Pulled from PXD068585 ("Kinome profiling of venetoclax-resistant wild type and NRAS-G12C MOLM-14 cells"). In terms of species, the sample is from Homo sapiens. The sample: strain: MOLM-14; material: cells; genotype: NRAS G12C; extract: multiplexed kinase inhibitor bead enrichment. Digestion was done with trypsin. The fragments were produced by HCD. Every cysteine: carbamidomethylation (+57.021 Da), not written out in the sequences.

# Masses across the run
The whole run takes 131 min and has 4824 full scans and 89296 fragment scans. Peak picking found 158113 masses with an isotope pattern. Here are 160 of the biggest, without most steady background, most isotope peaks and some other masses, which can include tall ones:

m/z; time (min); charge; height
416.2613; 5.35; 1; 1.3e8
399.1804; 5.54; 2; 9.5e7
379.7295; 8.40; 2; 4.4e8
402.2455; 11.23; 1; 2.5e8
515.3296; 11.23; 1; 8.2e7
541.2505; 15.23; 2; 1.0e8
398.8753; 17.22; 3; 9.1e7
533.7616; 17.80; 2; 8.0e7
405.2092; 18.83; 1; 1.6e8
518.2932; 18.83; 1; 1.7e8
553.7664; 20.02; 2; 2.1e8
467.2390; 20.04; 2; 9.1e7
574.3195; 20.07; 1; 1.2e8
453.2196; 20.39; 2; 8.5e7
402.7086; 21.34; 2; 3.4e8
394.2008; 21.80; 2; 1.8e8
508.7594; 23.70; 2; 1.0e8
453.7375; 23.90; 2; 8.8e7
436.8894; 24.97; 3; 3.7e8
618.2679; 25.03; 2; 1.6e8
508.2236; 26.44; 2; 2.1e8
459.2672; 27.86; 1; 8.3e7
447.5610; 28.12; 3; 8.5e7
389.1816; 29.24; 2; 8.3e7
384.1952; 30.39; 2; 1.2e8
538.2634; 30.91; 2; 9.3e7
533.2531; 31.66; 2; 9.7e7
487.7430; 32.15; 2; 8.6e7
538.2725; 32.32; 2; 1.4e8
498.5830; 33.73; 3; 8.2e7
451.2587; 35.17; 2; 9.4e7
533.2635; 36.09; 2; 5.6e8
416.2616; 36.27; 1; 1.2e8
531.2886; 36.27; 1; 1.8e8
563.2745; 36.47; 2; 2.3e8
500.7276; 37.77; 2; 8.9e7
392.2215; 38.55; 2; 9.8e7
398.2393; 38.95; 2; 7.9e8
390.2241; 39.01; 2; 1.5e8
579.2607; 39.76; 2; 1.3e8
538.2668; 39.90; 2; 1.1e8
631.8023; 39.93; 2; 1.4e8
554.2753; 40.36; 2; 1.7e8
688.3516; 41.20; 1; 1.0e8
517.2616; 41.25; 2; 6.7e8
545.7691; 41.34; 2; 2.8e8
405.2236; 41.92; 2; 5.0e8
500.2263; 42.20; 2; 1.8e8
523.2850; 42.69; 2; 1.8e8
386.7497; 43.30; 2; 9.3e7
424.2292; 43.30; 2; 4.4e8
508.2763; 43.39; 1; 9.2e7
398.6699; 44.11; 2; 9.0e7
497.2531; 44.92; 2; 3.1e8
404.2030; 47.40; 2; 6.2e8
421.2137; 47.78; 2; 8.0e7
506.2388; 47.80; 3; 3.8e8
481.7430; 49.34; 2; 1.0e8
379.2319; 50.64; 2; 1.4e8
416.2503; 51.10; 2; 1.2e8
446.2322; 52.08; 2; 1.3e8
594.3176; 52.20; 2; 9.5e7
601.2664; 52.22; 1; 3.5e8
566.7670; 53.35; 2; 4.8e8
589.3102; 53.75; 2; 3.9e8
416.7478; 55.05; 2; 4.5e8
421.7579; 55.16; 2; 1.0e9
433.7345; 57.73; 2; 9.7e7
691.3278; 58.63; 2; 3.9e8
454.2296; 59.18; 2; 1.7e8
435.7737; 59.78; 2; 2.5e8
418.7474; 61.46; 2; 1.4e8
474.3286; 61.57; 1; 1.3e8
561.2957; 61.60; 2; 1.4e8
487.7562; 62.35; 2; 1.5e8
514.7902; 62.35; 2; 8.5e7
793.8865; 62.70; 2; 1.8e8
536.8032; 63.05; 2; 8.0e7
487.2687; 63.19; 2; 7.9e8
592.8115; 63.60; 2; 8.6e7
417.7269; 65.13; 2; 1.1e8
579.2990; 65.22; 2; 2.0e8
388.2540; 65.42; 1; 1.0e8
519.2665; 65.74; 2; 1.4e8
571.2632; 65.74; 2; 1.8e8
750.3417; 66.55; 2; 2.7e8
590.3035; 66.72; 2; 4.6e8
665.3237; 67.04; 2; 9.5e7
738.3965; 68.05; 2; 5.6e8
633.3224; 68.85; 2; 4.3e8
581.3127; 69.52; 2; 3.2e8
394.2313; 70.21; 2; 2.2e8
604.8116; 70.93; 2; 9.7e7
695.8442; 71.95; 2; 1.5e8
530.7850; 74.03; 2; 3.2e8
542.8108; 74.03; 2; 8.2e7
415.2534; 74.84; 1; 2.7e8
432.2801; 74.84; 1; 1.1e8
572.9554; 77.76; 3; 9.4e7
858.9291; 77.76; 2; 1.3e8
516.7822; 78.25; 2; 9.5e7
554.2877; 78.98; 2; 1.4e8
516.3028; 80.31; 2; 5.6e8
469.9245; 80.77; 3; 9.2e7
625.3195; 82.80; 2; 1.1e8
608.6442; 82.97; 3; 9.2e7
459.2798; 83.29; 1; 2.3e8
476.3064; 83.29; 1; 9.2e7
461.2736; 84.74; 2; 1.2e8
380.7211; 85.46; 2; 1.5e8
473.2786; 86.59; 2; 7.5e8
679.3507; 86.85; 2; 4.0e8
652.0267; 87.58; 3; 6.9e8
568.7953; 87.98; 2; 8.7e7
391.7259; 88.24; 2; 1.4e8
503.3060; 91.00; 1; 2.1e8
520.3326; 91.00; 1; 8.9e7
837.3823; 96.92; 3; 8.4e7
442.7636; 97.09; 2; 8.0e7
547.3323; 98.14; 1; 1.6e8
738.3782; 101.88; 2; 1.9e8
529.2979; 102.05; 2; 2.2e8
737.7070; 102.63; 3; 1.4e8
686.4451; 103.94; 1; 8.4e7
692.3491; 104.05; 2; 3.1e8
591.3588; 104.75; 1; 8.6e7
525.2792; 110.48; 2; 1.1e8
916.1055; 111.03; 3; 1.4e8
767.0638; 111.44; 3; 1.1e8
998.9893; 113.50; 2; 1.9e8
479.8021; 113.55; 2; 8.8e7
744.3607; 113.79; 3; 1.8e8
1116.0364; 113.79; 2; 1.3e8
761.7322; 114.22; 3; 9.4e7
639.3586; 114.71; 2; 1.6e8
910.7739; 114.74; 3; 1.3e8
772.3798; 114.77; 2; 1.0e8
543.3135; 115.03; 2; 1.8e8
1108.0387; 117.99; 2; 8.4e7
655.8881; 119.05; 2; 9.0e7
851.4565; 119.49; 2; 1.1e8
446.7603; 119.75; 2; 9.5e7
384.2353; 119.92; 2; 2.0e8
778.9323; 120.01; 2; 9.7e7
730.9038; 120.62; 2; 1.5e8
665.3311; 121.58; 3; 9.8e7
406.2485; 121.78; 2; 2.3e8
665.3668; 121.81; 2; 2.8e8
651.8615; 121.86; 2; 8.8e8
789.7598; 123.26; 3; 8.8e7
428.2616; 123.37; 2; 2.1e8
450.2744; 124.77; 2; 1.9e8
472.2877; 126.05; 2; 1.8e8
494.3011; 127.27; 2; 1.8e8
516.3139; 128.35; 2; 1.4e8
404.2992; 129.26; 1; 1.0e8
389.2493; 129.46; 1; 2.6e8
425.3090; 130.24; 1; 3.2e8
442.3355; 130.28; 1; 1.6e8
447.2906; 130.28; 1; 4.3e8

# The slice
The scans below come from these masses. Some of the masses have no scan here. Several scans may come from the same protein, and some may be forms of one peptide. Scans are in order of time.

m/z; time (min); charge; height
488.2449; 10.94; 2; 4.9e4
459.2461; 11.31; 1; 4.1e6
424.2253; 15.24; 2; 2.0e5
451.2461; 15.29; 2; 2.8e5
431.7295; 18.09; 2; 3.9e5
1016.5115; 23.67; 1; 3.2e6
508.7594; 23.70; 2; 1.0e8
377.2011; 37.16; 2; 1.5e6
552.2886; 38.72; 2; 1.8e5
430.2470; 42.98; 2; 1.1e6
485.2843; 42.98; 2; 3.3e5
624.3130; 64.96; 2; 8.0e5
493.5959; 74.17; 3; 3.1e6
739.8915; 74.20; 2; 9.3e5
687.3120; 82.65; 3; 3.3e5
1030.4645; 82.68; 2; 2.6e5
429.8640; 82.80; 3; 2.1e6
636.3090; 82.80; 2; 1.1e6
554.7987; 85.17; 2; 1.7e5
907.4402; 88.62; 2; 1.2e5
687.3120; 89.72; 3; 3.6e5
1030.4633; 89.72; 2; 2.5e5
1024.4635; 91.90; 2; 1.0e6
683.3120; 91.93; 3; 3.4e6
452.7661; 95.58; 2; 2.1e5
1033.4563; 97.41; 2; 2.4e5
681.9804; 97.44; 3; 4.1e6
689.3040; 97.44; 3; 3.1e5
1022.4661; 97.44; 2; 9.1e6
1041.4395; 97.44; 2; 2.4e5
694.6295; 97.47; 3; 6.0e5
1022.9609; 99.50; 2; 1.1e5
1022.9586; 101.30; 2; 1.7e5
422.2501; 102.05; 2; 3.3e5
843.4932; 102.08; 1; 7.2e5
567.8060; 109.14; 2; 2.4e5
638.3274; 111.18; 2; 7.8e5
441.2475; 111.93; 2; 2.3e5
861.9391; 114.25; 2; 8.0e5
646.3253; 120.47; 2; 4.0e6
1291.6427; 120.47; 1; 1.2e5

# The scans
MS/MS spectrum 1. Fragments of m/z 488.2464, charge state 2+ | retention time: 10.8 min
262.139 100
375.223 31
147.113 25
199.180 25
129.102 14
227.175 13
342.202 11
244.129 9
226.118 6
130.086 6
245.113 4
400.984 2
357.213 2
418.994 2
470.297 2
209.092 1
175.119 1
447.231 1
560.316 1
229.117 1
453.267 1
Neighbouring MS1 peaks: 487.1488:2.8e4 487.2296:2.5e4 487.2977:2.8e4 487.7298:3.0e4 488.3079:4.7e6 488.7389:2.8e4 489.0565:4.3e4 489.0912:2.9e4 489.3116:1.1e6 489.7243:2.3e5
Peak identities: no assignments
Top hit: unassigned

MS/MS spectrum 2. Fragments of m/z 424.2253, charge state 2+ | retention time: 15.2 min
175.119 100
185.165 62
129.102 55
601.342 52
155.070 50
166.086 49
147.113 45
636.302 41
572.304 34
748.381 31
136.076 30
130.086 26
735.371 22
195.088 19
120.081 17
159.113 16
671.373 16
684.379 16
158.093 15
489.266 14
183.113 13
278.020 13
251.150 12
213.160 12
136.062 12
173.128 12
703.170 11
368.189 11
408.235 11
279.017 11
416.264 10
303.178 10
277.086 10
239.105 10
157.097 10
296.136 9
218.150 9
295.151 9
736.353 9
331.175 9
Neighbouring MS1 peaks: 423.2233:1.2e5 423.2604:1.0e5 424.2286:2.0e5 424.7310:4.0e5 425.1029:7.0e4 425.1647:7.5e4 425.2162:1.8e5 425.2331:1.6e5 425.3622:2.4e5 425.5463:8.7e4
Peak identities:
  175.12 y1
  303.18 y2
  416.26 y3
  601.34 y5
  748.38 y6
  158.09 y1-17
  684.38 y6-64
  183.11 b2-64
Top hit: VM(ox)GQLQR, probability 0.99
Source protein: Linker for activation of T-cells family member 2 (LAT2, Q9GZY6)

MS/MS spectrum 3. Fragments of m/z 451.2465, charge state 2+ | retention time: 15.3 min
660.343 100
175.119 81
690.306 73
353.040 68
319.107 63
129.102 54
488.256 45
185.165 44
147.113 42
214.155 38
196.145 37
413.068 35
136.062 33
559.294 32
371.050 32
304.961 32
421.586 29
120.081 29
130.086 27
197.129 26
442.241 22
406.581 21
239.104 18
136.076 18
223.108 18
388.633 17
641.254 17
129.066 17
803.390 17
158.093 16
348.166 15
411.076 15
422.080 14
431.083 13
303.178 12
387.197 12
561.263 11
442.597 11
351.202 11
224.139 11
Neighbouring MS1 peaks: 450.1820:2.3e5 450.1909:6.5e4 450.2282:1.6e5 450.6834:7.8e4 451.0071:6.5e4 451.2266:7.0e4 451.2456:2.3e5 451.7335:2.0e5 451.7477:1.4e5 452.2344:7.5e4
Peak identities:
  175.12 y1
  488.26 y5
  559.29 y6
  660.34 y7
  158.09 y1-17
  224.14 b2-18
  214.16 a2
  442.24 precursor-18^2
Top hit: QITAGNAAR, probability 0.99
Source protein: Bifunctional phosphoribosylaminoimidazole carboxylase/phosphoribosylaminoimidazole succinocarboxamide synthetase (PAICS, P22234)

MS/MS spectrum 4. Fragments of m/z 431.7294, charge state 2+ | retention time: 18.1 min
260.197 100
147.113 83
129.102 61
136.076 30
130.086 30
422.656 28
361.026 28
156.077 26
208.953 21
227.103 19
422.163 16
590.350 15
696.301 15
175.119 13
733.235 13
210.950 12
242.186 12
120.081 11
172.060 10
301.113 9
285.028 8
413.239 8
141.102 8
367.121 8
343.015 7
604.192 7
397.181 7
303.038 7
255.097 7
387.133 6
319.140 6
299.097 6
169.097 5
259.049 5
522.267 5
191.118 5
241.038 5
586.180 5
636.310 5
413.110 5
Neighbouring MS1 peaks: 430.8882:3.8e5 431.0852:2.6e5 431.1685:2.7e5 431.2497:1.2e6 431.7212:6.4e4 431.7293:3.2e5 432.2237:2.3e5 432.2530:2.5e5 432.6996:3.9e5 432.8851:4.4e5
Peak identities: no assignments
Top hit: not identified

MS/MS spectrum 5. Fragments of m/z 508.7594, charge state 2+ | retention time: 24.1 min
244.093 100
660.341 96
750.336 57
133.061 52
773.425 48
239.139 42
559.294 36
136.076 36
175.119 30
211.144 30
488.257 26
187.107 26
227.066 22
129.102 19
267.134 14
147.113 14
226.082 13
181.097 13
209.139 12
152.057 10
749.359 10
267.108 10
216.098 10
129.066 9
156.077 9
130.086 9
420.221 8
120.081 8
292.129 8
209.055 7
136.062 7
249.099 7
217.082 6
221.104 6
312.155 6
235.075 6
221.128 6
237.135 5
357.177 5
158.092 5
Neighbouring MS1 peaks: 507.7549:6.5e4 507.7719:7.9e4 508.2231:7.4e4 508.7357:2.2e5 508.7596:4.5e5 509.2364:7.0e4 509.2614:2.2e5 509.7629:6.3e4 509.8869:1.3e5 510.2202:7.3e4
Against scan 3, this peptide measures about 115.03 Da heavier. Shared peaks include that scan's y1, y5, y6 and y7.
Peak identities:
  175.12 y1
  488.26 y5
  559.29 y6
  660.34 y7
  773.43 y8
  244.09 b2
  357.18 b3
  158.09 y1-17
  226.08 b2-18
  227.07 b2-17
  216.10 a2
  129.07 int(AG)
Top hit: DQITAGNAAR, probability 0.99
Source protein: Bifunctional phosphoribosylaminoimidazole carboxylase/phosphoribosylaminoimidazole succinocarboxamide synthetase (PAICS, P22234)

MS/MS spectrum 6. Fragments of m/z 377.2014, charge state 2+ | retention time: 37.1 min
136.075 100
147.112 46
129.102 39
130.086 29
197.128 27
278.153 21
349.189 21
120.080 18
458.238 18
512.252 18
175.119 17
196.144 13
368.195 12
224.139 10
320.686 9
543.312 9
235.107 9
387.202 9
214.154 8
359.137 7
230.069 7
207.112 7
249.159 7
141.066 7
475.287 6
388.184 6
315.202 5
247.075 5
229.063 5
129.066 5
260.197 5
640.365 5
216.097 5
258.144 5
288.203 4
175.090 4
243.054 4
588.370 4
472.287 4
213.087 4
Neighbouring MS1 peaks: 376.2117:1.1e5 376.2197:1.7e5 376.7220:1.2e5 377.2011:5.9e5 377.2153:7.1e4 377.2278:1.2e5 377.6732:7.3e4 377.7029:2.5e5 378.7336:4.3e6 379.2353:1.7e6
Peak identities:
  147.11 y1
  512.25 y4
  129.07 b2
  129.10 y1-18
  130.09 y1-17
  224.14 b3-18
  214.15 a3
  368.20 precursor-18^2
  120.08 Imm-F
Top hit: GALM(ox)FAK, probability 0.75
Source protein: Synaptopodin-2 (SYNPO2, Q9UMS6), if the peptide is right

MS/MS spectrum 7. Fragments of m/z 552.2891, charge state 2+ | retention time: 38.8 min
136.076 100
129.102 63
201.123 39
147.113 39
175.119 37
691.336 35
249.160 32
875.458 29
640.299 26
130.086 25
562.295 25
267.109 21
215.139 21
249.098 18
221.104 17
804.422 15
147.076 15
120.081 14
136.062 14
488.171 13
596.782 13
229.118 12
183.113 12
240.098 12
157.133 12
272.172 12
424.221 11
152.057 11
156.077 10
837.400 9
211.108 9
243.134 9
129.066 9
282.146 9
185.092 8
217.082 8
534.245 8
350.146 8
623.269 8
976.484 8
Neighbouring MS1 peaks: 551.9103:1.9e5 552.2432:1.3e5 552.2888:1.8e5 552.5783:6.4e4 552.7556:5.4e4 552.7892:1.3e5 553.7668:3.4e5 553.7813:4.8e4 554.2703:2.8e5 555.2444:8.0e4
Peak identities:
  175.12 y1
  562.30 y5
  691.34 y6
  804.42 y7
  875.46 y8
  229.12 b2
  211.11 b2-18
  282.15 b3-18
  201.12 a2
Top hit: EVALEAQTSR, probability 0.99
Source protein: Eukaryotic translation initiation factor 2-alpha kinase 1 (EIF2AK1, Q9BQI3)

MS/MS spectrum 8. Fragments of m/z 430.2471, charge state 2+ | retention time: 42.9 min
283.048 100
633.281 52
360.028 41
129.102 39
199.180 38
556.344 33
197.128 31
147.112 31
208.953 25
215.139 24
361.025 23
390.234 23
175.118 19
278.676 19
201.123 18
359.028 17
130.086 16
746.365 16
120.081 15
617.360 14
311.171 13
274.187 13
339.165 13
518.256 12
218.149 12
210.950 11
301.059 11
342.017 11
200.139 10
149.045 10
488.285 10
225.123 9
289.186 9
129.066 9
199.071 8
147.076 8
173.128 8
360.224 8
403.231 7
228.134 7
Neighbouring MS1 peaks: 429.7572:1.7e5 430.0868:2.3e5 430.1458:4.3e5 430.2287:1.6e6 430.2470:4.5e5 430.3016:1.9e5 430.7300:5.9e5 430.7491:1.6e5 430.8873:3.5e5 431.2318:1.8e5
Peak identities:
  147.11 y1
  218.15 y2
  289.19 y3
  390.23 y4
  617.36 y6
  129.10 y1-18
  130.09 y1-17
  200.14 y2-18
  201.12 y2-17
  225.12 b2-18
  339.17 b3-18
  215.14 a2
Top hit: ELNITAAK, probability 0.99
Source protein: Small ribosomal subunit protein eS7 (RPS7, P62081)

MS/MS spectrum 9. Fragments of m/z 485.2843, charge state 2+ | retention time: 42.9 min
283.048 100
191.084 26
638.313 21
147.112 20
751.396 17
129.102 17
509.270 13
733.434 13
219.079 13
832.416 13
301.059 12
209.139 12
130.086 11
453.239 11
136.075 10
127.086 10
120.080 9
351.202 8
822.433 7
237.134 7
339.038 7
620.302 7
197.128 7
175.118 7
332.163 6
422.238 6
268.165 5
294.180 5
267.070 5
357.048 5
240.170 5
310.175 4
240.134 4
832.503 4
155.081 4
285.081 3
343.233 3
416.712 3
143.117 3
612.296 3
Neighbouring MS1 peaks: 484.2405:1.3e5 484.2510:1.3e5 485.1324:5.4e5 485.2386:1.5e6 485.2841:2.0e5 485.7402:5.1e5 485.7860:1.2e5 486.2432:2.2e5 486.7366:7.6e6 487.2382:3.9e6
Peak identities:
  175.12 y1
  733.43 y6
  832.50 y7
  237.13 b2
  209.14 a2
  120.08 Imm-F
Top hit: HVVFIAQR, probability 0.55
Source protein: Small ribosomal subunit protein eS7 (RPS7, P62081), if the peptide is right
Probably co-isolated: M(ox)AIESAGFK (2+, m/z 485.24): y1 147.11, b2 219.08, y2 294.18, b3 332.16, y3 351.20, y4 422.24, y5 509.27, y6 638.31, y7 751.40, y8 822.43

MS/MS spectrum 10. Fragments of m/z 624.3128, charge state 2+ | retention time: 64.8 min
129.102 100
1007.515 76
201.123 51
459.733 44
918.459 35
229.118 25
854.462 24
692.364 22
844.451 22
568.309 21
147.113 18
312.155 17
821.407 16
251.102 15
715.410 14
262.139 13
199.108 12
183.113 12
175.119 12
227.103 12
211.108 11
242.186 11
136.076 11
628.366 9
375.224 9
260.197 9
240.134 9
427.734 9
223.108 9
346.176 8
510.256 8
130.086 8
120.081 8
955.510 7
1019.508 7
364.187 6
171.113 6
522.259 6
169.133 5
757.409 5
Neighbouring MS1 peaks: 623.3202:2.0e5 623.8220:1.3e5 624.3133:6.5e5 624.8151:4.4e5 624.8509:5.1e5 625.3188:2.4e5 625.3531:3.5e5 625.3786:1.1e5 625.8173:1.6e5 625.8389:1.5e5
Peak identities:
  147.11 y1
  522.26 y4
  692.36 y6
  821.41 y7
  918.46 y8
  459.73 y8^2
  1019.51 y9
  510.26 y9^2
  229.12 b2
  129.10 y1-18
  130.09 y1-17
  628.37 y6-64
  757.41 y7-64
  854.46 y8-64
  427.73 y8-64^2
  955.51 y9-64
  211.11 b2-18
  312.16 b3-18
  201.12 a2
Top hit: EVTPEGLQ(deam)M(ox)VK, probability 0.95
Source protein: Bifunctional phosphoribosylaminoimidazole carboxylase/phosphoribosylaminoimidazole succinocarboxamide synthetase (PAICS, P22234)

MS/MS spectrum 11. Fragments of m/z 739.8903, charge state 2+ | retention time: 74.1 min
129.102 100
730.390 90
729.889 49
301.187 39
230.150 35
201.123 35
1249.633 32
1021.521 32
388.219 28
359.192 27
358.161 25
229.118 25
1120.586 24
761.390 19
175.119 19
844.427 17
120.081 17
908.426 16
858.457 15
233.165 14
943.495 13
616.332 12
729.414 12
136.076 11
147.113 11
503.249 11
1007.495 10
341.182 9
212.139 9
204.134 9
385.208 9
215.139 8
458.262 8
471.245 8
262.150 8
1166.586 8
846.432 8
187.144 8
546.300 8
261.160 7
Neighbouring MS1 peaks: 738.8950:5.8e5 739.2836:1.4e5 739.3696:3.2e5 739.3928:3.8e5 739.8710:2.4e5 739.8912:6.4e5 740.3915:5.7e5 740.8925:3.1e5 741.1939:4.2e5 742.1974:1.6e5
Peak identities:
  147.11 y1
  204.13 y2
  301.19 y3
  388.22 y4
  503.25 y5
  616.33 y6
  729.41 y7
  858.46 y8
  1021.52 y9
  1120.59 y10
  1249.63 y11
  230.15 b2
  359.19 b3
  458.26 b4
  129.10 y1-18
  212.14 b2-18
  341.18 b3-18
  846.43 b7-17
  136.08 Imm-Y
Top hit: TKEVYELLDSPGK, probability 0.99
Source protein: Bifunctional phosphoribosylaminoimidazole carboxylase/phosphoribosylaminoimidazole succinocarboxamide synthetase (PAICS, P22234)
Probably co-isolated: DIELVM(ox)SQANVSR (2+, m/z 739.37): y1 175.12, b2 229.12, y2 262.15, b3 358.16, b4 471.25, y5 546.30, y7 761.39, y8 908.43, y9 1007.50

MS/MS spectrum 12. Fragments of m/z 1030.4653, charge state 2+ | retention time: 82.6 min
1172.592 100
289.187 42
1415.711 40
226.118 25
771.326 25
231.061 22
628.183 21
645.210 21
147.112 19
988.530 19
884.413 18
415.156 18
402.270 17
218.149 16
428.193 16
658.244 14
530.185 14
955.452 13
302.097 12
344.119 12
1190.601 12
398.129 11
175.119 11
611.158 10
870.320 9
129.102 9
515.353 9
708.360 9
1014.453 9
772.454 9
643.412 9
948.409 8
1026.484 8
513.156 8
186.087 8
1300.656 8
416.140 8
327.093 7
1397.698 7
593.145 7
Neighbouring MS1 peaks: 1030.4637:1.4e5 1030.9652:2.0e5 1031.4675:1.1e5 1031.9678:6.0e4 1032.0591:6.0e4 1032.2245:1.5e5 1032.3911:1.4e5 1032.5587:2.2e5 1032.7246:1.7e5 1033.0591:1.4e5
Peak identities:
  147.11 y1
  218.15 y2
  289.19 y3
  402.27 y4
  515.35 y5
  643.41 y6
  772.45 y7
  988.53 y9
  1190.60 y10
  1415.71 y12
  708.36 y12^2
  231.06 b2
  302.10 b3
  416.14 b4
  530.19 b5
  645.21 b6
  870.32 b8
  129.10 y1-18
  1172.59 y10-18
  1300.66 y11-18
  1397.70 y12-18
  398.13 b4-18
  513.16 b5-17
  628.18 b6-17
  186.09 int(AN)
  226.12 int(PQ)
  344.12 int(NND)
  415.16 int(DANN)
  428.19 int(PQW(ox))
Top hit: DDANNDPQW(ox)SEEQLIAAK, probability 0.90
Source protein: Bifunctional phosphoribosylaminoimidazole carboxylase/phosphoribosylaminoimidazole succinocarboxamide synthetase (PAICS, P22234)

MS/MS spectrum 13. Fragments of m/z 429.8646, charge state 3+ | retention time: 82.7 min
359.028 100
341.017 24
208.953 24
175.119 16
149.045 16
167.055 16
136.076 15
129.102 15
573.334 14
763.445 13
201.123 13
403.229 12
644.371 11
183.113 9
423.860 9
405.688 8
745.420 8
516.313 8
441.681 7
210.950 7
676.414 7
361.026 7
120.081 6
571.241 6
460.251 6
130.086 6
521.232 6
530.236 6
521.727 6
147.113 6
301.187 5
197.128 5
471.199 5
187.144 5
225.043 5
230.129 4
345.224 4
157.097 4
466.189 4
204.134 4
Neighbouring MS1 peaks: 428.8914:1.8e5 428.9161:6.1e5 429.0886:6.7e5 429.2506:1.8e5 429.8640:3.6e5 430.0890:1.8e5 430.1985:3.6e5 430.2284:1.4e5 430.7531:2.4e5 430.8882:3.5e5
Compared with scan 11, the neutral mass is about 191.19 Da lighter. The peaks in common include that scan's y1, y2 and y3.
Peak identities:
  147.11 y1
  204.13 y2
  301.19 y3
  530.24 y9^2
  129.10 y1-18
  130.09 y1-17
  521.73 y9-17^2
  201.12 a2
  423.86 precursor-18^3
  136.08 Imm-Y
Top hit: EVYELLDSPGK + a calcium ion in place of two protons (+37.947 Da) (site open), probability 0.65
Source protein: Bifunctional phosphoribosylaminoimidazole carboxylase/phosphoribosylaminoimidazole succinocarboxamide synthetase (PAICS, P22234), if the peptide is right

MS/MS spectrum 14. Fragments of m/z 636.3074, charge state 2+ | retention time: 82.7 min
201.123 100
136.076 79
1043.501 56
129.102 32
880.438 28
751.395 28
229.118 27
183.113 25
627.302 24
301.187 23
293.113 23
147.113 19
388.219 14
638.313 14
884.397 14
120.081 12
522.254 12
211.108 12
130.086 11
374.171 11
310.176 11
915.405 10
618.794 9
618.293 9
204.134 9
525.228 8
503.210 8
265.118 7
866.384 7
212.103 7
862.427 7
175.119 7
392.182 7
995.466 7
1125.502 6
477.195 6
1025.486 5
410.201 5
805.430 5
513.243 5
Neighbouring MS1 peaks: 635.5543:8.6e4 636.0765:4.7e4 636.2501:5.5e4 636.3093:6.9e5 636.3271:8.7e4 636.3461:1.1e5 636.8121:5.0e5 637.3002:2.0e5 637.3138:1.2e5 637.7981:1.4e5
Against scan 11, this peptide measures about 207.17 Da lighter. Shared peaks include that scan's y1, y2, y3 and y4.
Peak identities:
  147.11 y1
  204.13 y2
  301.19 y3
  388.22 y4
  525.23 y5
  638.31 y6
  751.40 y7
  880.44 y8
  1043.50 y9
  522.25 y9^2
  229.12 b2
  392.18 b3
  884.40 b7
  1125.50 b10
  129.10 y1-18
  130.09 y1-17
  862.43 y8-18
  1025.49 y9-18
  513.24 y9-18^2
  211.11 b2-18
  374.17 b3-18
  503.21 b4-18
  866.38 b7-18
  201.12 a2
  627.30 precursor-18^2
  265.12 int(YE-28)
  293.11 int(YE)
  136.08 Imm-Y
Top hit: EVYELLDSPGK with a sodium ion in place of a proton (+21.982 Da); the site is not settled, probability 0.90
Source protein: Bifunctional phosphoribosylaminoimidazole carboxylase/phosphoribosylaminoimidazole succinocarboxamide synthetase (PAICS, P22234)

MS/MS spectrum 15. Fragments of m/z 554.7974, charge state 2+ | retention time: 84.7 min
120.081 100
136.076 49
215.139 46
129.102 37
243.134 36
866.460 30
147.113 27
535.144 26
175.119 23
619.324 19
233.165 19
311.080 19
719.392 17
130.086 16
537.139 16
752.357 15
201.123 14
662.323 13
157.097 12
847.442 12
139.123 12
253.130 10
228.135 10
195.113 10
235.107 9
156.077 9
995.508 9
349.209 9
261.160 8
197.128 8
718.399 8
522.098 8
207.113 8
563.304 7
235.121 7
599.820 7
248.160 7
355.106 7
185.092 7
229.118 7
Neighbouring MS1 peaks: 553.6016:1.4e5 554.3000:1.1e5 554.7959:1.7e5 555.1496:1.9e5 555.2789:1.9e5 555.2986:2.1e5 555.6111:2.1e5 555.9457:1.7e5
Peak identities:
  147.11 y1
  248.16 y2
  349.21 y3
  563.30 y5
  719.39 y7
  866.46 y8
  995.51 y9
  243.13 b2
  129.10 y1-18
  130.09 y1-17
  215.14 a2
  157.10 int(GV)
  201.12 int(VT)
  120.08 Imm-F
Top hit: IEFGVDVTTK, probability 0.99
Source protein: Bifunctional phosphoribosylaminoimidazole carboxylase/phosphoribosylaminoimidazole succinocarboxamide synthetase (PAICS, P22234)

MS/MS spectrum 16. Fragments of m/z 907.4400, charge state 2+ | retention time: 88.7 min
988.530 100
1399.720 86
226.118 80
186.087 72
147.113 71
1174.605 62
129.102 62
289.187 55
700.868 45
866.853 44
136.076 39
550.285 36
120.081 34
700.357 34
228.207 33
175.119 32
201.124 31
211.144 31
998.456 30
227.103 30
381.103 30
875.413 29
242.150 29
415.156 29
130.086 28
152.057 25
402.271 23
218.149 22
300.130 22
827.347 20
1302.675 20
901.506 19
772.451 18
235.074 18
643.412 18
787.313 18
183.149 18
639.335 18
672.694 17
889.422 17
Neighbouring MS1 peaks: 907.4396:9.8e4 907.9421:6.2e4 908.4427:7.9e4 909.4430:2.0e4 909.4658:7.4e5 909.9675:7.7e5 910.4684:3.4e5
Compared with scan 12, this peptide measures about 246.05 Da lighter. The peaks in common include that scan's y1, y2, y3, y4, y6, y7 and y9.
Peak identities:
  147.11 y1
  218.15 y2
  289.19 y3
  402.27 y4
  643.41 y6
  772.45 y7
  901.51 y8
  988.53 y9
  1174.61 y10
  1302.68 y11
  1399.72 y12
  700.36 y12^2
  186.09 b2
  300.13 b3
  415.16 b4
  129.10 y1-18
  130.09 y1-17
  201.12 y2-17
  226.12 int(PQ)
  242.15 int(QL)
Top hit: ANNDPQWSEEQLIAAK, probability 0.99
Source protein: Bifunctional phosphoribosylaminoimidazole carboxylase/phosphoribosylaminoimidazole succinocarboxamide synthetase (PAICS, P22234)

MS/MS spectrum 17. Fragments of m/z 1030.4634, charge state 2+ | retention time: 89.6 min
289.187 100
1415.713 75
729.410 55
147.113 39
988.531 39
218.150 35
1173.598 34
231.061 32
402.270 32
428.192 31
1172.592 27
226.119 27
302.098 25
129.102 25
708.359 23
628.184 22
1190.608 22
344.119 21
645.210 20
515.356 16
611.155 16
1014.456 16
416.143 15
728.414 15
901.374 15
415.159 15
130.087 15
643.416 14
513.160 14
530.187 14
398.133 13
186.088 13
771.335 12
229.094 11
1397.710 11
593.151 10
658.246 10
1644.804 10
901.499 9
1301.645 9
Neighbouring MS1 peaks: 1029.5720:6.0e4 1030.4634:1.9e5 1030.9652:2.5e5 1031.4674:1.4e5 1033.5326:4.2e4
The same precursor as scan 12, but 7 min later. The peaks in common include scan 12's y3, y4, y5, y6, y9, y10, y12 and y12^2.
Peak identities:
  147.11 y1
  218.15 y2
  289.19 y3
  402.27 y4
  515.36 y5
  643.42 y6
  901.50 y8
  988.53 y9
  1190.61 y10
  1415.71 y12
  708.36 y12^2
  1644.80 y14
  231.06 b2
  302.10 b3
  416.14 b4
  530.19 b5
  645.21 b6
  129.10 y1-18
  130.09 y1-17
  1172.59 y10-18
  1301.65 y11-17
  1397.71 y12-18
  398.13 b4-18
  513.16 b5-17
  628.18 b6-17
  186.09 int(AN)
  226.12 int(PQ)
  229.09 int(NN)
  344.12 int(NND)
  415.16 int(DANN)
  428.19 int(PQW(ox))
  1173.60 y10-18 isotope
Top hit: DDANNDPQW(ox)SEEQLIAAK, probability 0.90
Source protein: Bifunctional phosphoribosylaminoimidazole carboxylase/phosphoribosylaminoimidazole succinocarboxamide synthetase (PAICS, P22234)

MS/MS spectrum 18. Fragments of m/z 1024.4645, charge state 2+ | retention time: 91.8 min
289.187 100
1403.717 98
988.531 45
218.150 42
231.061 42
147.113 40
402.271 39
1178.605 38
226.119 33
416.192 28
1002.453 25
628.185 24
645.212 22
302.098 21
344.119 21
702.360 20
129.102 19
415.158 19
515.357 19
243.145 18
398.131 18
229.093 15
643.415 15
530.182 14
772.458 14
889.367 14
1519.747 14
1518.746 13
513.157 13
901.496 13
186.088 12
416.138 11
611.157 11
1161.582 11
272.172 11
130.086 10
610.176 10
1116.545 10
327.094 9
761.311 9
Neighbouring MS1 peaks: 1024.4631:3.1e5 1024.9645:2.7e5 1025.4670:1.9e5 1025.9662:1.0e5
Compared with scan 17, this peptide measures about 12.00 Da lighter. Recurring here: scan 17's y1, y2, y3, y4, y5, y6, y8 and y9. Moved by the same mass, divided by the ion's charge: scan 17's y10 to 1178.61, y12 to 1403.72, y12^2 to 702.36.
Peak identities:
  147.11 y1
  218.15 y2
  289.19 y3
  402.27 y4
  515.36 y5
  643.42 y6
  772.46 y7
  901.50 y8
  988.53 y9
  1178.61 y10
  1403.72 y12
  702.36 y12^2
  1518.75 y13
  231.06 b2
  302.10 b3
  416.14 b4
  530.18 b5
  645.21 b6
  129.10 y1-18
  130.09 y1-17
  1161.58 y10-17
  398.13 b4-18
  513.16 b5-17
  628.19 b6-17
  186.09 int(AN)
  226.12 int(PQ)
  229.09 int(NN)
  344.12 int(NND)
  415.16 int(DANN)
  416.19 int(PQW(kyn))
  761.31 int(PQW(kyn)SEE)
  1519.75 y13 isotope
Top hit: DDANNDPQW(kyn)SEEQLIAAK, probability 0.90
Source protein: Bifunctional phosphoribosylaminoimidazole carboxylase/phosphoribosylaminoimidazole succinocarboxamide synthetase (PAICS, P22234)

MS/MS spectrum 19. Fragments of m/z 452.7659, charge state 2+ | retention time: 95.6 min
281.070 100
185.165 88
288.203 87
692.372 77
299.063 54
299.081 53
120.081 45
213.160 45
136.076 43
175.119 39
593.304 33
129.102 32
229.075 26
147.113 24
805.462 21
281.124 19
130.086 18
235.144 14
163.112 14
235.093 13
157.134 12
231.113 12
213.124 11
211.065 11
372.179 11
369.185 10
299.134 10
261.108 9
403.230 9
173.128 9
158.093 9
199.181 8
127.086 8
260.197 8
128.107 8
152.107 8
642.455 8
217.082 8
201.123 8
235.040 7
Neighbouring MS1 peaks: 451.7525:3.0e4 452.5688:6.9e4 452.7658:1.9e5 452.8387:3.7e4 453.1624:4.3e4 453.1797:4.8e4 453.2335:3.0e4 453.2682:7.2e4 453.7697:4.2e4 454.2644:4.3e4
Peak identities:
  175.12 y1
  288.20 y2
  403.23 y3
  593.30 y4
  692.37 y5
  805.46 y6
  213.16 b2
  158.09 y1-17
  185.17 a2
Top hit: VLVW(kyn)DLR, probability 0.90
Source protein: Mitotic checkpoint protein BUB3 (BUB3, O43684)

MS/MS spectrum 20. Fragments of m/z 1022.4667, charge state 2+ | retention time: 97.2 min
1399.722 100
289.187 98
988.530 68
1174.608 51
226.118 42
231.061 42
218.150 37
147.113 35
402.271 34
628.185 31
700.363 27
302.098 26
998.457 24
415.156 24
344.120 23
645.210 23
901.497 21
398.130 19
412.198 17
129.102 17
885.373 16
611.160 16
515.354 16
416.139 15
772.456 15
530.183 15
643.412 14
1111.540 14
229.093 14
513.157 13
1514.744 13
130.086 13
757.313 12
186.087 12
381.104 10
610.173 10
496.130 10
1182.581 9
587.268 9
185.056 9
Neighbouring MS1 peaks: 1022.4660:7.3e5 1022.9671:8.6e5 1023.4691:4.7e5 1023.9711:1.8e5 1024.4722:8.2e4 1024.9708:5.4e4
Relative to scan 18, this peptide measures about 4.00 Da lighter. Recurring here: scan 18's y2, y3, y4, y5, y6, y7, y8 and y9. Shifted by that mass, divided by the ion's charge: that scan's y10 to 1174.61, y12 to 1399.72, y12^2 to 700.36, y13 to 1514.74.
Peak identities:
  147.11 y1
  218.15 y2
  289.19 y3
  402.27 y4
  515.35 y5
  643.41 y6
  772.46 y7
  901.50 y8
  988.53 y9
  1174.61 y10
  1399.72 y12
  700.36 y12^2
  1514.74 y13
  231.06 b2
  302.10 b3
  416.14 b4
  530.18 b5
  645.21 b6
  129.10 y1-18
  130.09 y1-17
  398.13 b4-18
  513.16 b5-17
  628.19 b6-17
  186.09 int(AN)
  226.12 int(PQ)
  229.09 int(NN)
  344.12 int(NND)
  412.20 int(PQW)
  415.16 int(DANN)
  757.31 int(PQWSEE)
Top hit: DDANNDPQWSEEQLIAAK, probability 0.99
Source protein: Bifunctional phosphoribosylaminoimidazole carboxylase/phosphoribosylaminoimidazole succinocarboxamide synthetase (PAICS, P22234)

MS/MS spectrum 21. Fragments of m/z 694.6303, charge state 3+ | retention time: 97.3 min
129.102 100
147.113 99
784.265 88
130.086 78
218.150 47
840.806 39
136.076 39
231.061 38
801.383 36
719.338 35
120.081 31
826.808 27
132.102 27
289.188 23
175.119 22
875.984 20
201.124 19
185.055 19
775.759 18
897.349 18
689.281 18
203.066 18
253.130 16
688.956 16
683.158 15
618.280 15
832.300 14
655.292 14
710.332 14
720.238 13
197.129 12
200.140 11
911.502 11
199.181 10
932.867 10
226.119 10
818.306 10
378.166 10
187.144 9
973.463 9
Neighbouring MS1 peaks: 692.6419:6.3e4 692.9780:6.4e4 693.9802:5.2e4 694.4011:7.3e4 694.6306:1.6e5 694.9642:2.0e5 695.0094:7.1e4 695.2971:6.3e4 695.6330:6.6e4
Peak identities:
  147.11 y1
  218.15 y2
  289.19 y3
  719.34 y12^2
  231.06 b2
  129.10 y1-18
  130.09 y1-17
  200.14 y2-18
  201.12 y2-17
  710.33 y12-18^2
  203.07 a2
  688.96 precursor-17^3
Top hit: DDANNDPQWSEEQLIAAK and a calcium ion in place of two protons (+37.947 Da), position not fixed by the fragments, probability 0.40
Source protein: Bifunctional phosphoribosylaminoimidazole carboxylase/phosphoribosylaminoimidazole succinocarboxamide synthetase (PAICS, P22234), if the peptide is right

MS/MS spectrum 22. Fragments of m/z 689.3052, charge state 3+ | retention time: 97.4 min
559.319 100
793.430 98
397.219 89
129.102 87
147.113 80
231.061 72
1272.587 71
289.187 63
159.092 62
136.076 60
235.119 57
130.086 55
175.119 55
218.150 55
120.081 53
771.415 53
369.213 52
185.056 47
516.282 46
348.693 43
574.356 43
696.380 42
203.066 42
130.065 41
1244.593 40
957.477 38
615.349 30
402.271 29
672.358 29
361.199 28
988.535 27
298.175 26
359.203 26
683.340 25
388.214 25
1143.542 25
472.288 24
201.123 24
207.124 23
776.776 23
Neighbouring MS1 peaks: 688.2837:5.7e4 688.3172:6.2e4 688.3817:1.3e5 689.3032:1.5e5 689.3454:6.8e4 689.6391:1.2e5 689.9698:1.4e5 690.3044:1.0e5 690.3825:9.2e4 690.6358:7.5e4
Peak identities:
  147.11 y1
  218.15 y2
  289.19 y3
  402.27 y4
  988.54 y9
  231.06 b2
  129.10 y1-18
  130.09 y1-17
  201.12 y2-17
  203.07 a2
  159.09 Imm-W
Top hit: DDANNDPQWSEEQLIAAK with a sodium ion in place of a proton (+21.982 Da); the site is not settled, probability 0.40
Source protein: Bifunctional phosphoribosylaminoimidazole carboxylase/phosphoribosylaminoimidazole succinocarboxamide synthetase (PAICS, P22234), if the peptide is right

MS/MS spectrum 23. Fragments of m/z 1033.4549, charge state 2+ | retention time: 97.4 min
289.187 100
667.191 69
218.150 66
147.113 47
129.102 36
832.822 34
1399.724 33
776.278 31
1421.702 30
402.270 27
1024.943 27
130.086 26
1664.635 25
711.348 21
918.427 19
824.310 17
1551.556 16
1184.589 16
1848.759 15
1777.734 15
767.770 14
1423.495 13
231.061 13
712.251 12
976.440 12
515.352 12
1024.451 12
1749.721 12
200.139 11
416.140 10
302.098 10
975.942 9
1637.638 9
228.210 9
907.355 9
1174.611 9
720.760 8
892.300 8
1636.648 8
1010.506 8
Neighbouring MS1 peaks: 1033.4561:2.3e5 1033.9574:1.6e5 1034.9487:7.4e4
Compared with scan 20, the neutral mass is about 21.98 Da heavier. The peaks in common include scan 20's b4, y1, y2, y3, y4, y5, y10 and y12. Shifted by that mass: that scan's b6 to 667.19.
Peak identities:
  147.11 y1
  218.15 y2
  289.19 y3
  402.27 y4
  515.35 y5
  1174.61 y10
  1399.72 y12
  918.43 y16^2
  975.94 y17^2
  231.06 b2
  302.10 b3
  416.14 b4
  667.19 b6
  892.30 b8
  1423.50 b12
  1551.56 b13
  1664.64 b14
  1777.73 b15
  1848.76 b16
  129.10 y1-18
  130.09 y1-17
  200.14 y2-18
  1636.65 a14
  1749.72 a15
  1024.45 precursor-18^2
  1024.94 precursor-17^2
  976.44 y17^2 isotope
  1637.64 a14 isotope
Top hit: DDANNDPQWSEEQLIAAK with a sodium ion in place of a proton (+21.982 Da) (unlocalised), probability 0.90
Source protein: Bifunctional phosphoribosylaminoimidazole carboxylase/phosphoribosylaminoimidazole succinocarboxamide synthetase (PAICS, P22234)

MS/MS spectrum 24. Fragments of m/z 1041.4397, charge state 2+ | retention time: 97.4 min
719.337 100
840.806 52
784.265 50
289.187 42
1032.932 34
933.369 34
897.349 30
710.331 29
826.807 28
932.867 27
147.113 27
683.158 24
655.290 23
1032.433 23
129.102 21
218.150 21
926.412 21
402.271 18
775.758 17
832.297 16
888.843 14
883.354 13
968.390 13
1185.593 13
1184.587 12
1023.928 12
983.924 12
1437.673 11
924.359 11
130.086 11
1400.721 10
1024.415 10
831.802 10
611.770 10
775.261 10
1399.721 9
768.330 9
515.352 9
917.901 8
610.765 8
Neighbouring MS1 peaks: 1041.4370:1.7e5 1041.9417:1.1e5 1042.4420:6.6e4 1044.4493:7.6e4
Peak identities:
  147.11 y1
  218.15 y2
  289.19 y3
  402.27 y4
  515.35 y5
  1399.72 y12
  926.41 y16^2
  983.92 y17^2
  683.16 b6
  129.10 y1-18
  130.09 y1-17
  917.90 y16-17^2
  1032.43 precursor-18^2
  1032.93 precursor-17^2
  1400.72 y12 isotope
Top hit: DDANNDPQWSEEQLIAAK plus a calcium ion in place of two protons (+37.947 Da), site not determined, probability 0.40
Source protein: Bifunctional phosphoribosylaminoimidazole carboxylase/phosphoribosylaminoimidazole succinocarboxamide synthetase (PAICS, P22234), if the peptide is right

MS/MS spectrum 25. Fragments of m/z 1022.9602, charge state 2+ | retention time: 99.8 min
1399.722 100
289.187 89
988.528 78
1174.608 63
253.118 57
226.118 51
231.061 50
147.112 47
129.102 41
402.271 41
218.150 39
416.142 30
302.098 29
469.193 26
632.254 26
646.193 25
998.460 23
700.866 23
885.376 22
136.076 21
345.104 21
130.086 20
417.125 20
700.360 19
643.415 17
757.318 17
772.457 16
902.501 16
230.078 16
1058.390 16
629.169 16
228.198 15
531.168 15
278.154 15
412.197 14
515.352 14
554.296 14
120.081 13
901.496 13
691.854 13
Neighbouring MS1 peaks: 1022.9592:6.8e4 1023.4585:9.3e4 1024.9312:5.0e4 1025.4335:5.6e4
Against scan 20, the neutral mass is about 0.99 Da heavier. Shared peaks include that scan's y5, y6, y7, y8, y9, y10, y12 and y12^2. Moved by the same mass: that scan's b4 to 417.13, b5 to 531.17, b6 to 646.19.
Peak identities:
  147.11 y1
  218.15 y2
  289.19 y3
  402.27 y4
  515.35 y5
  643.42 y6
  772.46 y7
  901.50 y8
  988.53 y9
  1174.61 y10
  1399.72 y12
  700.36 y12^2
  231.06 b2
  302.10 b3
  417.13 b4
  531.17 b5
  646.19 b6
  129.10 y1-18
  130.09 y1-17
  691.85 y12-17^2
  629.17 b6-17
  226.12 int(PQ)
  230.08 int(N(deam)N)
  345.10 int(N(deam)ND)
  412.20 int(PQW)
  416.14 int(DAN(deam)N)
  757.32 int(PQWSEE)
  700.87 y12^2 isotope
Top hit: DDAN(deam)NDPQWSEEQLIAAK, probability 0.70; alternatively DDANN(deam)DPQWSEEQLIAAK, probability 0.30
Source protein: Bifunctional phosphoribosylaminoimidazole carboxylase/phosphoribosylaminoimidazole succinocarboxamide synthetase (PAICS, P22234)

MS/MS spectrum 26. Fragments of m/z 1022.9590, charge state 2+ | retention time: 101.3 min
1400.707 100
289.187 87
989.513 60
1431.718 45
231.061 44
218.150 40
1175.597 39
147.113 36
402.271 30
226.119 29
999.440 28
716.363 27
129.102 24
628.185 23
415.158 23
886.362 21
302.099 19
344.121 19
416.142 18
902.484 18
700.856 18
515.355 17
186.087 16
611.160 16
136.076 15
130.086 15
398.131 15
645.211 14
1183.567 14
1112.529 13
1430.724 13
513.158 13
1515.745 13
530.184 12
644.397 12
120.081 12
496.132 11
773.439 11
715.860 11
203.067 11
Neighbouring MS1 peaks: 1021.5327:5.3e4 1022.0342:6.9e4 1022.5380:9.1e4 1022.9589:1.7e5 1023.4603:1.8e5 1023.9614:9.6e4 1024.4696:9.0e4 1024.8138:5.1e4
Against scan 20, this peptide measures about 0.98 Da heavier. The peaks in common include scan 20's b4, b5, b6, y1, y2, y3, y4 and y5. Shifted by that mass: that scan's y6 to 644.40, y7 to 773.44, y8 to 902.48, y9 to 989.51, y10 to 1175.60.
Peak identities:
  147.11 y1
  218.15 y2
  289.19 y3
  402.27 y4
  515.36 y5
  644.40 y6
  773.44 y7
  902.48 y8
  989.51 y9
  1175.60 y10
  1400.71 y12
  700.86 y12^2
  1515.75 y13
  231.06 b2
  302.10 b3
  416.14 b4
  530.18 b5
  645.21 b6
  129.10 y1-18
  130.09 y1-17
  398.13 b4-18
  513.16 b5-17
  628.19 b6-17
  203.07 a2
  186.09 int(AN)
  226.12 int(PQ)
  344.12 int(NND)
  415.16 int(DANN)
Top hit: DDANNDPQWSEEQ(deam)LIAAK, probability 0.99
Source protein: Bifunctional phosphoribosylaminoimidazole carboxylase/phosphoribosylaminoimidazole succinocarboxamide synthetase (PAICS, P22234)

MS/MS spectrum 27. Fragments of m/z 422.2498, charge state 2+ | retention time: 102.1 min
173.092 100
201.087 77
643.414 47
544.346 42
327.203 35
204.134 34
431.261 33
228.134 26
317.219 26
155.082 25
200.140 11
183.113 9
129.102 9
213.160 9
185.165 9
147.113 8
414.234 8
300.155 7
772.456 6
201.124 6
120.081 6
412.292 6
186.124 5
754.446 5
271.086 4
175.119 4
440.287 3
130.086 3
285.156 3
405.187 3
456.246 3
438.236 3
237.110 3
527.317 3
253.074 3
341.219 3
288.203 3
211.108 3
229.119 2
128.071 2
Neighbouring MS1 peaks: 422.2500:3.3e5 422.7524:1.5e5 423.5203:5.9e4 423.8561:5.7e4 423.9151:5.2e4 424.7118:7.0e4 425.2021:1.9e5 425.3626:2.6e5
Peak identities:
  147.11 y1
  204.13 y2
  317.22 y3
  431.26 y4
  544.35 y5
  643.41 y6
  772.46 y7
  201.09 b2
  300.16 b3
  129.10 y1-18
  130.09 y1-17
  186.12 y2-18
  414.23 y4-17
  527.32 y5-17
  754.45 y7-18
  173.09 a2
  185.17 int(VL-28)
  200.14 int(LN-28)
  201.12 int(EV-28)
  211.11 int(EV-18)
  213.16 int(VL)
  228.13 int(LN)
  229.12 int(EV)
  285.16 int(NIG)
  327.20 int(VLN)
  341.22 int(LNI)
  440.29 int(VLNI)
  456.25 int(EVLN)
Top hit: AEVLNIGK, probability 0.99
Source protein: Bifunctional phosphoribosylaminoimidazole carboxylase/phosphoribosylaminoimidazole succinocarboxamide synthetase (PAICS, P22234)

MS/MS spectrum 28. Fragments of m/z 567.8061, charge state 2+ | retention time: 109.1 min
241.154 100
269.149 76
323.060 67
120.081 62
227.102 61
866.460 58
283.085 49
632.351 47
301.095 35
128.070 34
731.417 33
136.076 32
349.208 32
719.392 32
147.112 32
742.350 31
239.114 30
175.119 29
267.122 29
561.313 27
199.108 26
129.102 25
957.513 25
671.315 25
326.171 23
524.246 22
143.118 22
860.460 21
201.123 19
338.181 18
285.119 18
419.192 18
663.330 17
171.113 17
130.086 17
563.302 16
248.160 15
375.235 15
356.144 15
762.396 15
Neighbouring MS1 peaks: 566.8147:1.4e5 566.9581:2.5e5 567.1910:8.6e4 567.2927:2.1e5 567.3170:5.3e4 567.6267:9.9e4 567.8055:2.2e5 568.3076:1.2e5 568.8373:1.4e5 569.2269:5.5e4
Compared with scan 15, this peptide measures about 26.02 Da heavier. Shared peaks include that scan's y1, y2, y3, y5, y7 and y8. Shifted by that mass: that scan's b2 to 269.15.
Peak identities:
  147.11 y1
  248.16 y2
  349.21 y3
  563.30 y5
  719.39 y7
  866.46 y8
  269.15 b2
  129.10 y1-18
  130.09 y1-17
  241.15 a2
  419.19 int(FGVD)
  120.08 Imm-F
Top hit: (+26)-IEFGVDVTTK, probability 0.80
Source protein: Bifunctional phosphoribosylaminoimidazole carboxylase/phosphoribosylaminoimidazole succinocarboxamide synthetase (PAICS, P22234), if the peptide is right

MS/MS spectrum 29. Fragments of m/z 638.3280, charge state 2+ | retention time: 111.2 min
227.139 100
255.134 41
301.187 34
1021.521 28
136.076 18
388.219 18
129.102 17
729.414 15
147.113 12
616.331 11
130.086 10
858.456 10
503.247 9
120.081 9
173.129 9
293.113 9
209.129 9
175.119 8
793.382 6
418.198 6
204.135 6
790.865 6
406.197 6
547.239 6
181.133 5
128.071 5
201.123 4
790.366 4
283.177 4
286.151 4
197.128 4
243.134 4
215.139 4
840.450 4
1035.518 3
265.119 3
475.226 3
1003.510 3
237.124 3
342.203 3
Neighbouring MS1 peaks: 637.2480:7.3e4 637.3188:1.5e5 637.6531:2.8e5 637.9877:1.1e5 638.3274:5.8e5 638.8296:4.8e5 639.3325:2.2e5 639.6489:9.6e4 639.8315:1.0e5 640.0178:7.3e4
Relative to scan 14, this peptide measures about 4.04 Da heavier. Shared peaks include that scan's y1, y2, y3 and y4.
Peak identities:
  147.11 y1
  204.14 y2
  301.19 y3
  388.22 y4
  503.25 y5
  616.33 y6
  729.41 y7
  858.46 y8
  1021.52 y9
  255.13 b2
  418.20 b3
  547.24 b4
  129.10 y1-18
  130.09 y1-17
  283.18 y3-18
  840.45 y8-18
  1003.51 y9-18
  237.12 b2-18
  128.07 a1
  227.14 a2
  215.14 int(EL-28)
  243.13 int(EL)
  265.12 int(YE-28)
  293.11 int(YE)
  342.20 int(LLD)
  406.20 int(YEL)
  136.08 Imm-Y
Top hit: (+26)-EVYELLDSPGK, probability 0.85
Source protein: Bifunctional phosphoribosylaminoimidazole carboxylase/phosphoribosylaminoimidazole succinocarboxamide synthetase (PAICS, P22234)

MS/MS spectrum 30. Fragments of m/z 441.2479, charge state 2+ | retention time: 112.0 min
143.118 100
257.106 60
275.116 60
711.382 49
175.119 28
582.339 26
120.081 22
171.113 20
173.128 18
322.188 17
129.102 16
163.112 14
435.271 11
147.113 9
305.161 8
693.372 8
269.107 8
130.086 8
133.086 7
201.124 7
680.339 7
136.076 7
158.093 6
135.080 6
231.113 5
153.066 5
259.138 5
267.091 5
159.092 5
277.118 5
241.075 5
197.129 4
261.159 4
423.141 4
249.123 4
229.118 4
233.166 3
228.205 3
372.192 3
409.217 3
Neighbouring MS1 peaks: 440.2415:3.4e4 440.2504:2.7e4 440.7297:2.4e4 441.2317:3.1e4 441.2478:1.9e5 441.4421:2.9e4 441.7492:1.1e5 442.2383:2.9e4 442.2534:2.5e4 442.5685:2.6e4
Peak identities:
  175.12 y1
  322.19 y2
  435.27 y3
  582.34 y4
  711.38 y5
  171.11 b2
  158.09 y1-17
  305.16 y2-17
  693.37 y5-18
  143.12 a2
  233.17 int(FL-28)
  249.12 int(EF-28)
  261.16 int(FL)
  277.12 int(EF)
  120.08 Imm-F
Top hit: GLEFLFR, probability 0.99
Source protein: Serine/threonine-protein kinase RIO3 (RIOK3, O14730)

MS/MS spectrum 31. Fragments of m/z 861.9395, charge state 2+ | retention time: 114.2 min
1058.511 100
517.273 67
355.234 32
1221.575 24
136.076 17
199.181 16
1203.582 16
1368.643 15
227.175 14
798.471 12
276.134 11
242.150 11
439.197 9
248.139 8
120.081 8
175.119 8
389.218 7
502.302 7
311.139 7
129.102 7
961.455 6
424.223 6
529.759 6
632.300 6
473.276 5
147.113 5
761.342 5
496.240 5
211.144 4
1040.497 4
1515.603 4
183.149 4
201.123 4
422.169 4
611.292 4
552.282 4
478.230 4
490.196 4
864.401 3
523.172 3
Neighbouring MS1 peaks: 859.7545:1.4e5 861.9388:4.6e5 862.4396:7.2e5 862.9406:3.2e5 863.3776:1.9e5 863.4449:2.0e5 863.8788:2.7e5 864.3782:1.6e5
Peak identities:
  175.12 y1
  517.27 y5
  632.30 y6
  761.34 y7
  961.46 y9
  1058.51 y10
  529.76 y10^2
  1221.58 y11
  611.29 y11^2
  1368.64 y12
  227.18 b2
  355.23 b3
  502.30 b4
  1040.50 y10-18
  199.18 a2
  201.12 int(SL)
  242.15 int(LQ)
  248.14 int(QF-28)
  276.13 int(QF)
  311.14 int(FY)
  389.22 int(LQF)
  439.20 int(QFY)
  552.28 int(LQFY)
  120.08 Imm-F
  136.08 Imm-Y
Top hit: LLQFYPSLEDPASSR, probability 0.99
Source protein: Linker for activation of T-cells family member 2 (LAT2, Q9GZY6)

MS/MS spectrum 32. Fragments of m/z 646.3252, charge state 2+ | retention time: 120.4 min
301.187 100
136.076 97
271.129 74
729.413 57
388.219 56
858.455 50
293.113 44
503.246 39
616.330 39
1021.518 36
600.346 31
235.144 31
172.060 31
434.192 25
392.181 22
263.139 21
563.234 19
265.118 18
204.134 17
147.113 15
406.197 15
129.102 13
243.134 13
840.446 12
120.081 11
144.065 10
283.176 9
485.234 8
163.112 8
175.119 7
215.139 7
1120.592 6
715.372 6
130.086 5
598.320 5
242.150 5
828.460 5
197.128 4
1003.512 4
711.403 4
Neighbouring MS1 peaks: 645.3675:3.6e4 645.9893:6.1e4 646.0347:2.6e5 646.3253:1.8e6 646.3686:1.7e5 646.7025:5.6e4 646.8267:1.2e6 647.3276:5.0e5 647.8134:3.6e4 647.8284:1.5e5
Compared with scan 29, this peptide measures about 15.99 Da heavier. Recurring here: scan 29's y2, y3, y4, y5, y6, y7, y8 and y9. Moved by the same mass: scan 29's b2 to 271.13, b3 to 434.19, b4 to 563.23.
Peak identities:
  147.11 y1
  204.13 y2
  301.19 y3
  388.22 y4
  503.25 y5
  616.33 y6
  729.41 y7
  858.46 y8
  1021.52 y9
  1120.59 y10
  172.06 b1
  271.13 b2
  434.19 b3
  563.23 b4
  129.10 y1-18
  130.09 y1-17
  283.18 y3-18
  485.23 y5-18
  598.32 y6-18
  711.40 y7-18
  840.45 y8-18
  1003.51 y9-18
  144.07 a1
  243.13 a2
  406.20 a3
  235.14 int(VY-28)
  263.14 int(VY)
  265.12 int(YE-28)
  293.11 int(YE)
  392.18 int(VYE)
  136.08 Imm-Y
Top hit: (ac)-EVYELLDSPGK, probability 0.90
Source protein: Bifunctional phosphoribosylaminoimidazole carboxylase/phosphoribosylaminoimidazole succinocarboxamide synthetase (PAICS, P22234)

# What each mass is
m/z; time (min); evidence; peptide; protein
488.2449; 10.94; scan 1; no label; -
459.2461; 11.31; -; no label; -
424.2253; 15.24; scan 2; VM(ox)GQLQR; LAT2
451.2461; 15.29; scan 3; QITAGNAAR; PAICS
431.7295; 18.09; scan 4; no label; -
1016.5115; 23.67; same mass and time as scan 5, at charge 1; DQITAGNAAR; PAICS
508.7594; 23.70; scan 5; DQITAGNAAR; PAICS
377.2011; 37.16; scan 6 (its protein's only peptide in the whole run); GALM(ox)FAK (uncertain); SYNPO2, if the peptide is right (rests on one peptide)
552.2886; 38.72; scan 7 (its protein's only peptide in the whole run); EVALEAQTSR; EIF2AK1 (rests on one peptide)
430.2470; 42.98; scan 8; ELNITAAK; RPS7
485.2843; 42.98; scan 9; HVVFIAQR (uncertain); RPS7, if the peptide is right
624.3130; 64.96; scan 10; EVTPEGLQ(deam)M(ox)VK; PAICS
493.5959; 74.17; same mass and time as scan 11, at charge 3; TKEVYELLDSPGK; PAICS
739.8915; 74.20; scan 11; TKEVYELLDSPGK; PAICS
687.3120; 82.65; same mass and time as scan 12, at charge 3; DDANNDPQW(ox)SEEQLIAAK; PAICS
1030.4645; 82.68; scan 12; DDANNDPQW(ox)SEEQLIAAK; PAICS
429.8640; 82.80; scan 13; EVYELLDSPGK and a calcium ion in place of two protons (+37.947 Da), position not fixed by the fragments (uncertain); PAICS, if the peptide is right
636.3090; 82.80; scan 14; EVYELLDSPGK with a sodium ion in place of a proton (+21.982 Da); the site is not settled; PAICS
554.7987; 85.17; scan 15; IEFGVDVTTK; PAICS
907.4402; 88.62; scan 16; ANNDPQWSEEQLIAAK; PAICS
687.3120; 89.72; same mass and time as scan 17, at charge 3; DDANNDPQW(ox)SEEQLIAAK; PAICS
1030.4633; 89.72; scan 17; DDANNDPQW(ox)SEEQLIAAK; PAICS
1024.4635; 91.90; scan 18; DDANNDPQW(kyn)SEEQLIAAK; PAICS
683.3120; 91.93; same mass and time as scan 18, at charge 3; DDANNDPQW(kyn)SEEQLIAAK; PAICS
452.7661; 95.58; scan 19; VLVW(kyn)DLR; BUB3
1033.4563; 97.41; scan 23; DDANNDPQWSEEQLIAAK, carrying a sodium ion in place of a proton (+21.982 Da) at an undetermined site; PAICS
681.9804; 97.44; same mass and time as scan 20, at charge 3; DDANNDPQWSEEQLIAAK; PAICS
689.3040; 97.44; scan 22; DDANNDPQWSEEQLIAAK and a sodium ion in place of a proton (+21.982 Da), position not fixed by the fragments (only a guess); PAICS, if the peptide is right
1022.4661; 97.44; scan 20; DDANNDPQWSEEQLIAAK; PAICS
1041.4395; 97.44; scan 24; DDANNDPQWSEEQLIAAK + a calcium ion in place of two protons (+37.947 Da) (site open) (only a guess); PAICS, if the peptide is right
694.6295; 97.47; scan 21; DDANNDPQWSEEQLIAAK with a calcium ion in place of two protons (+37.947 Da); the site is not settled (only a guess); PAICS, if the peptide is right
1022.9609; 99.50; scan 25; DDAN(deam)NDPQWSEEQLIAAK (site uncertain); PAICS
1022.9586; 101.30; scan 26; DDANNDPQWSEEQ(deam)LIAAK; PAICS
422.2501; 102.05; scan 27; AEVLNIGK; PAICS
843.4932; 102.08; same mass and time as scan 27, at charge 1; AEVLNIGK; PAICS
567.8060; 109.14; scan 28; (+26)-IEFGVDVTTK (uncertain); PAICS, if the peptide is right
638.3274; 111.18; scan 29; (+26)-EVYELLDSPGK; PAICS
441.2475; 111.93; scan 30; GLEFLFR; RIOK3
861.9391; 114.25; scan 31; LLQFYPSLEDPASSR; LAT2
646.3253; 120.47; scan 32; (ac)-EVYELLDSPGK; PAICS
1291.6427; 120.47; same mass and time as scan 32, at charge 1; (ac)-EVYELLDSPGK; PAICS

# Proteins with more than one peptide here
- Scans 2 and 31: 2 peptides of Linker for activation of T-cells family member 2 (LAT2, Q9GZY6). These scans cover residues 80-94 and 208-214 of its 243 residues.
- Scans 3, 5, 10, 11, 12, 14, 15, 16, 17, 18, 20, 23, 25, 26, 27, 29 and 32: 9 peptides of Bifunctional phosphoribosylaminoimidazole carboxylase/phosphoribosylaminoimidazole succinocarboxamide synthetase (PAICS, P22234). These scans cover residues 4-11, 18-30, 37-46, 132-149, 192-201 and 236-246 of its 425 residues. Scans 13, 21, 22, 24 and 28 may belong here too.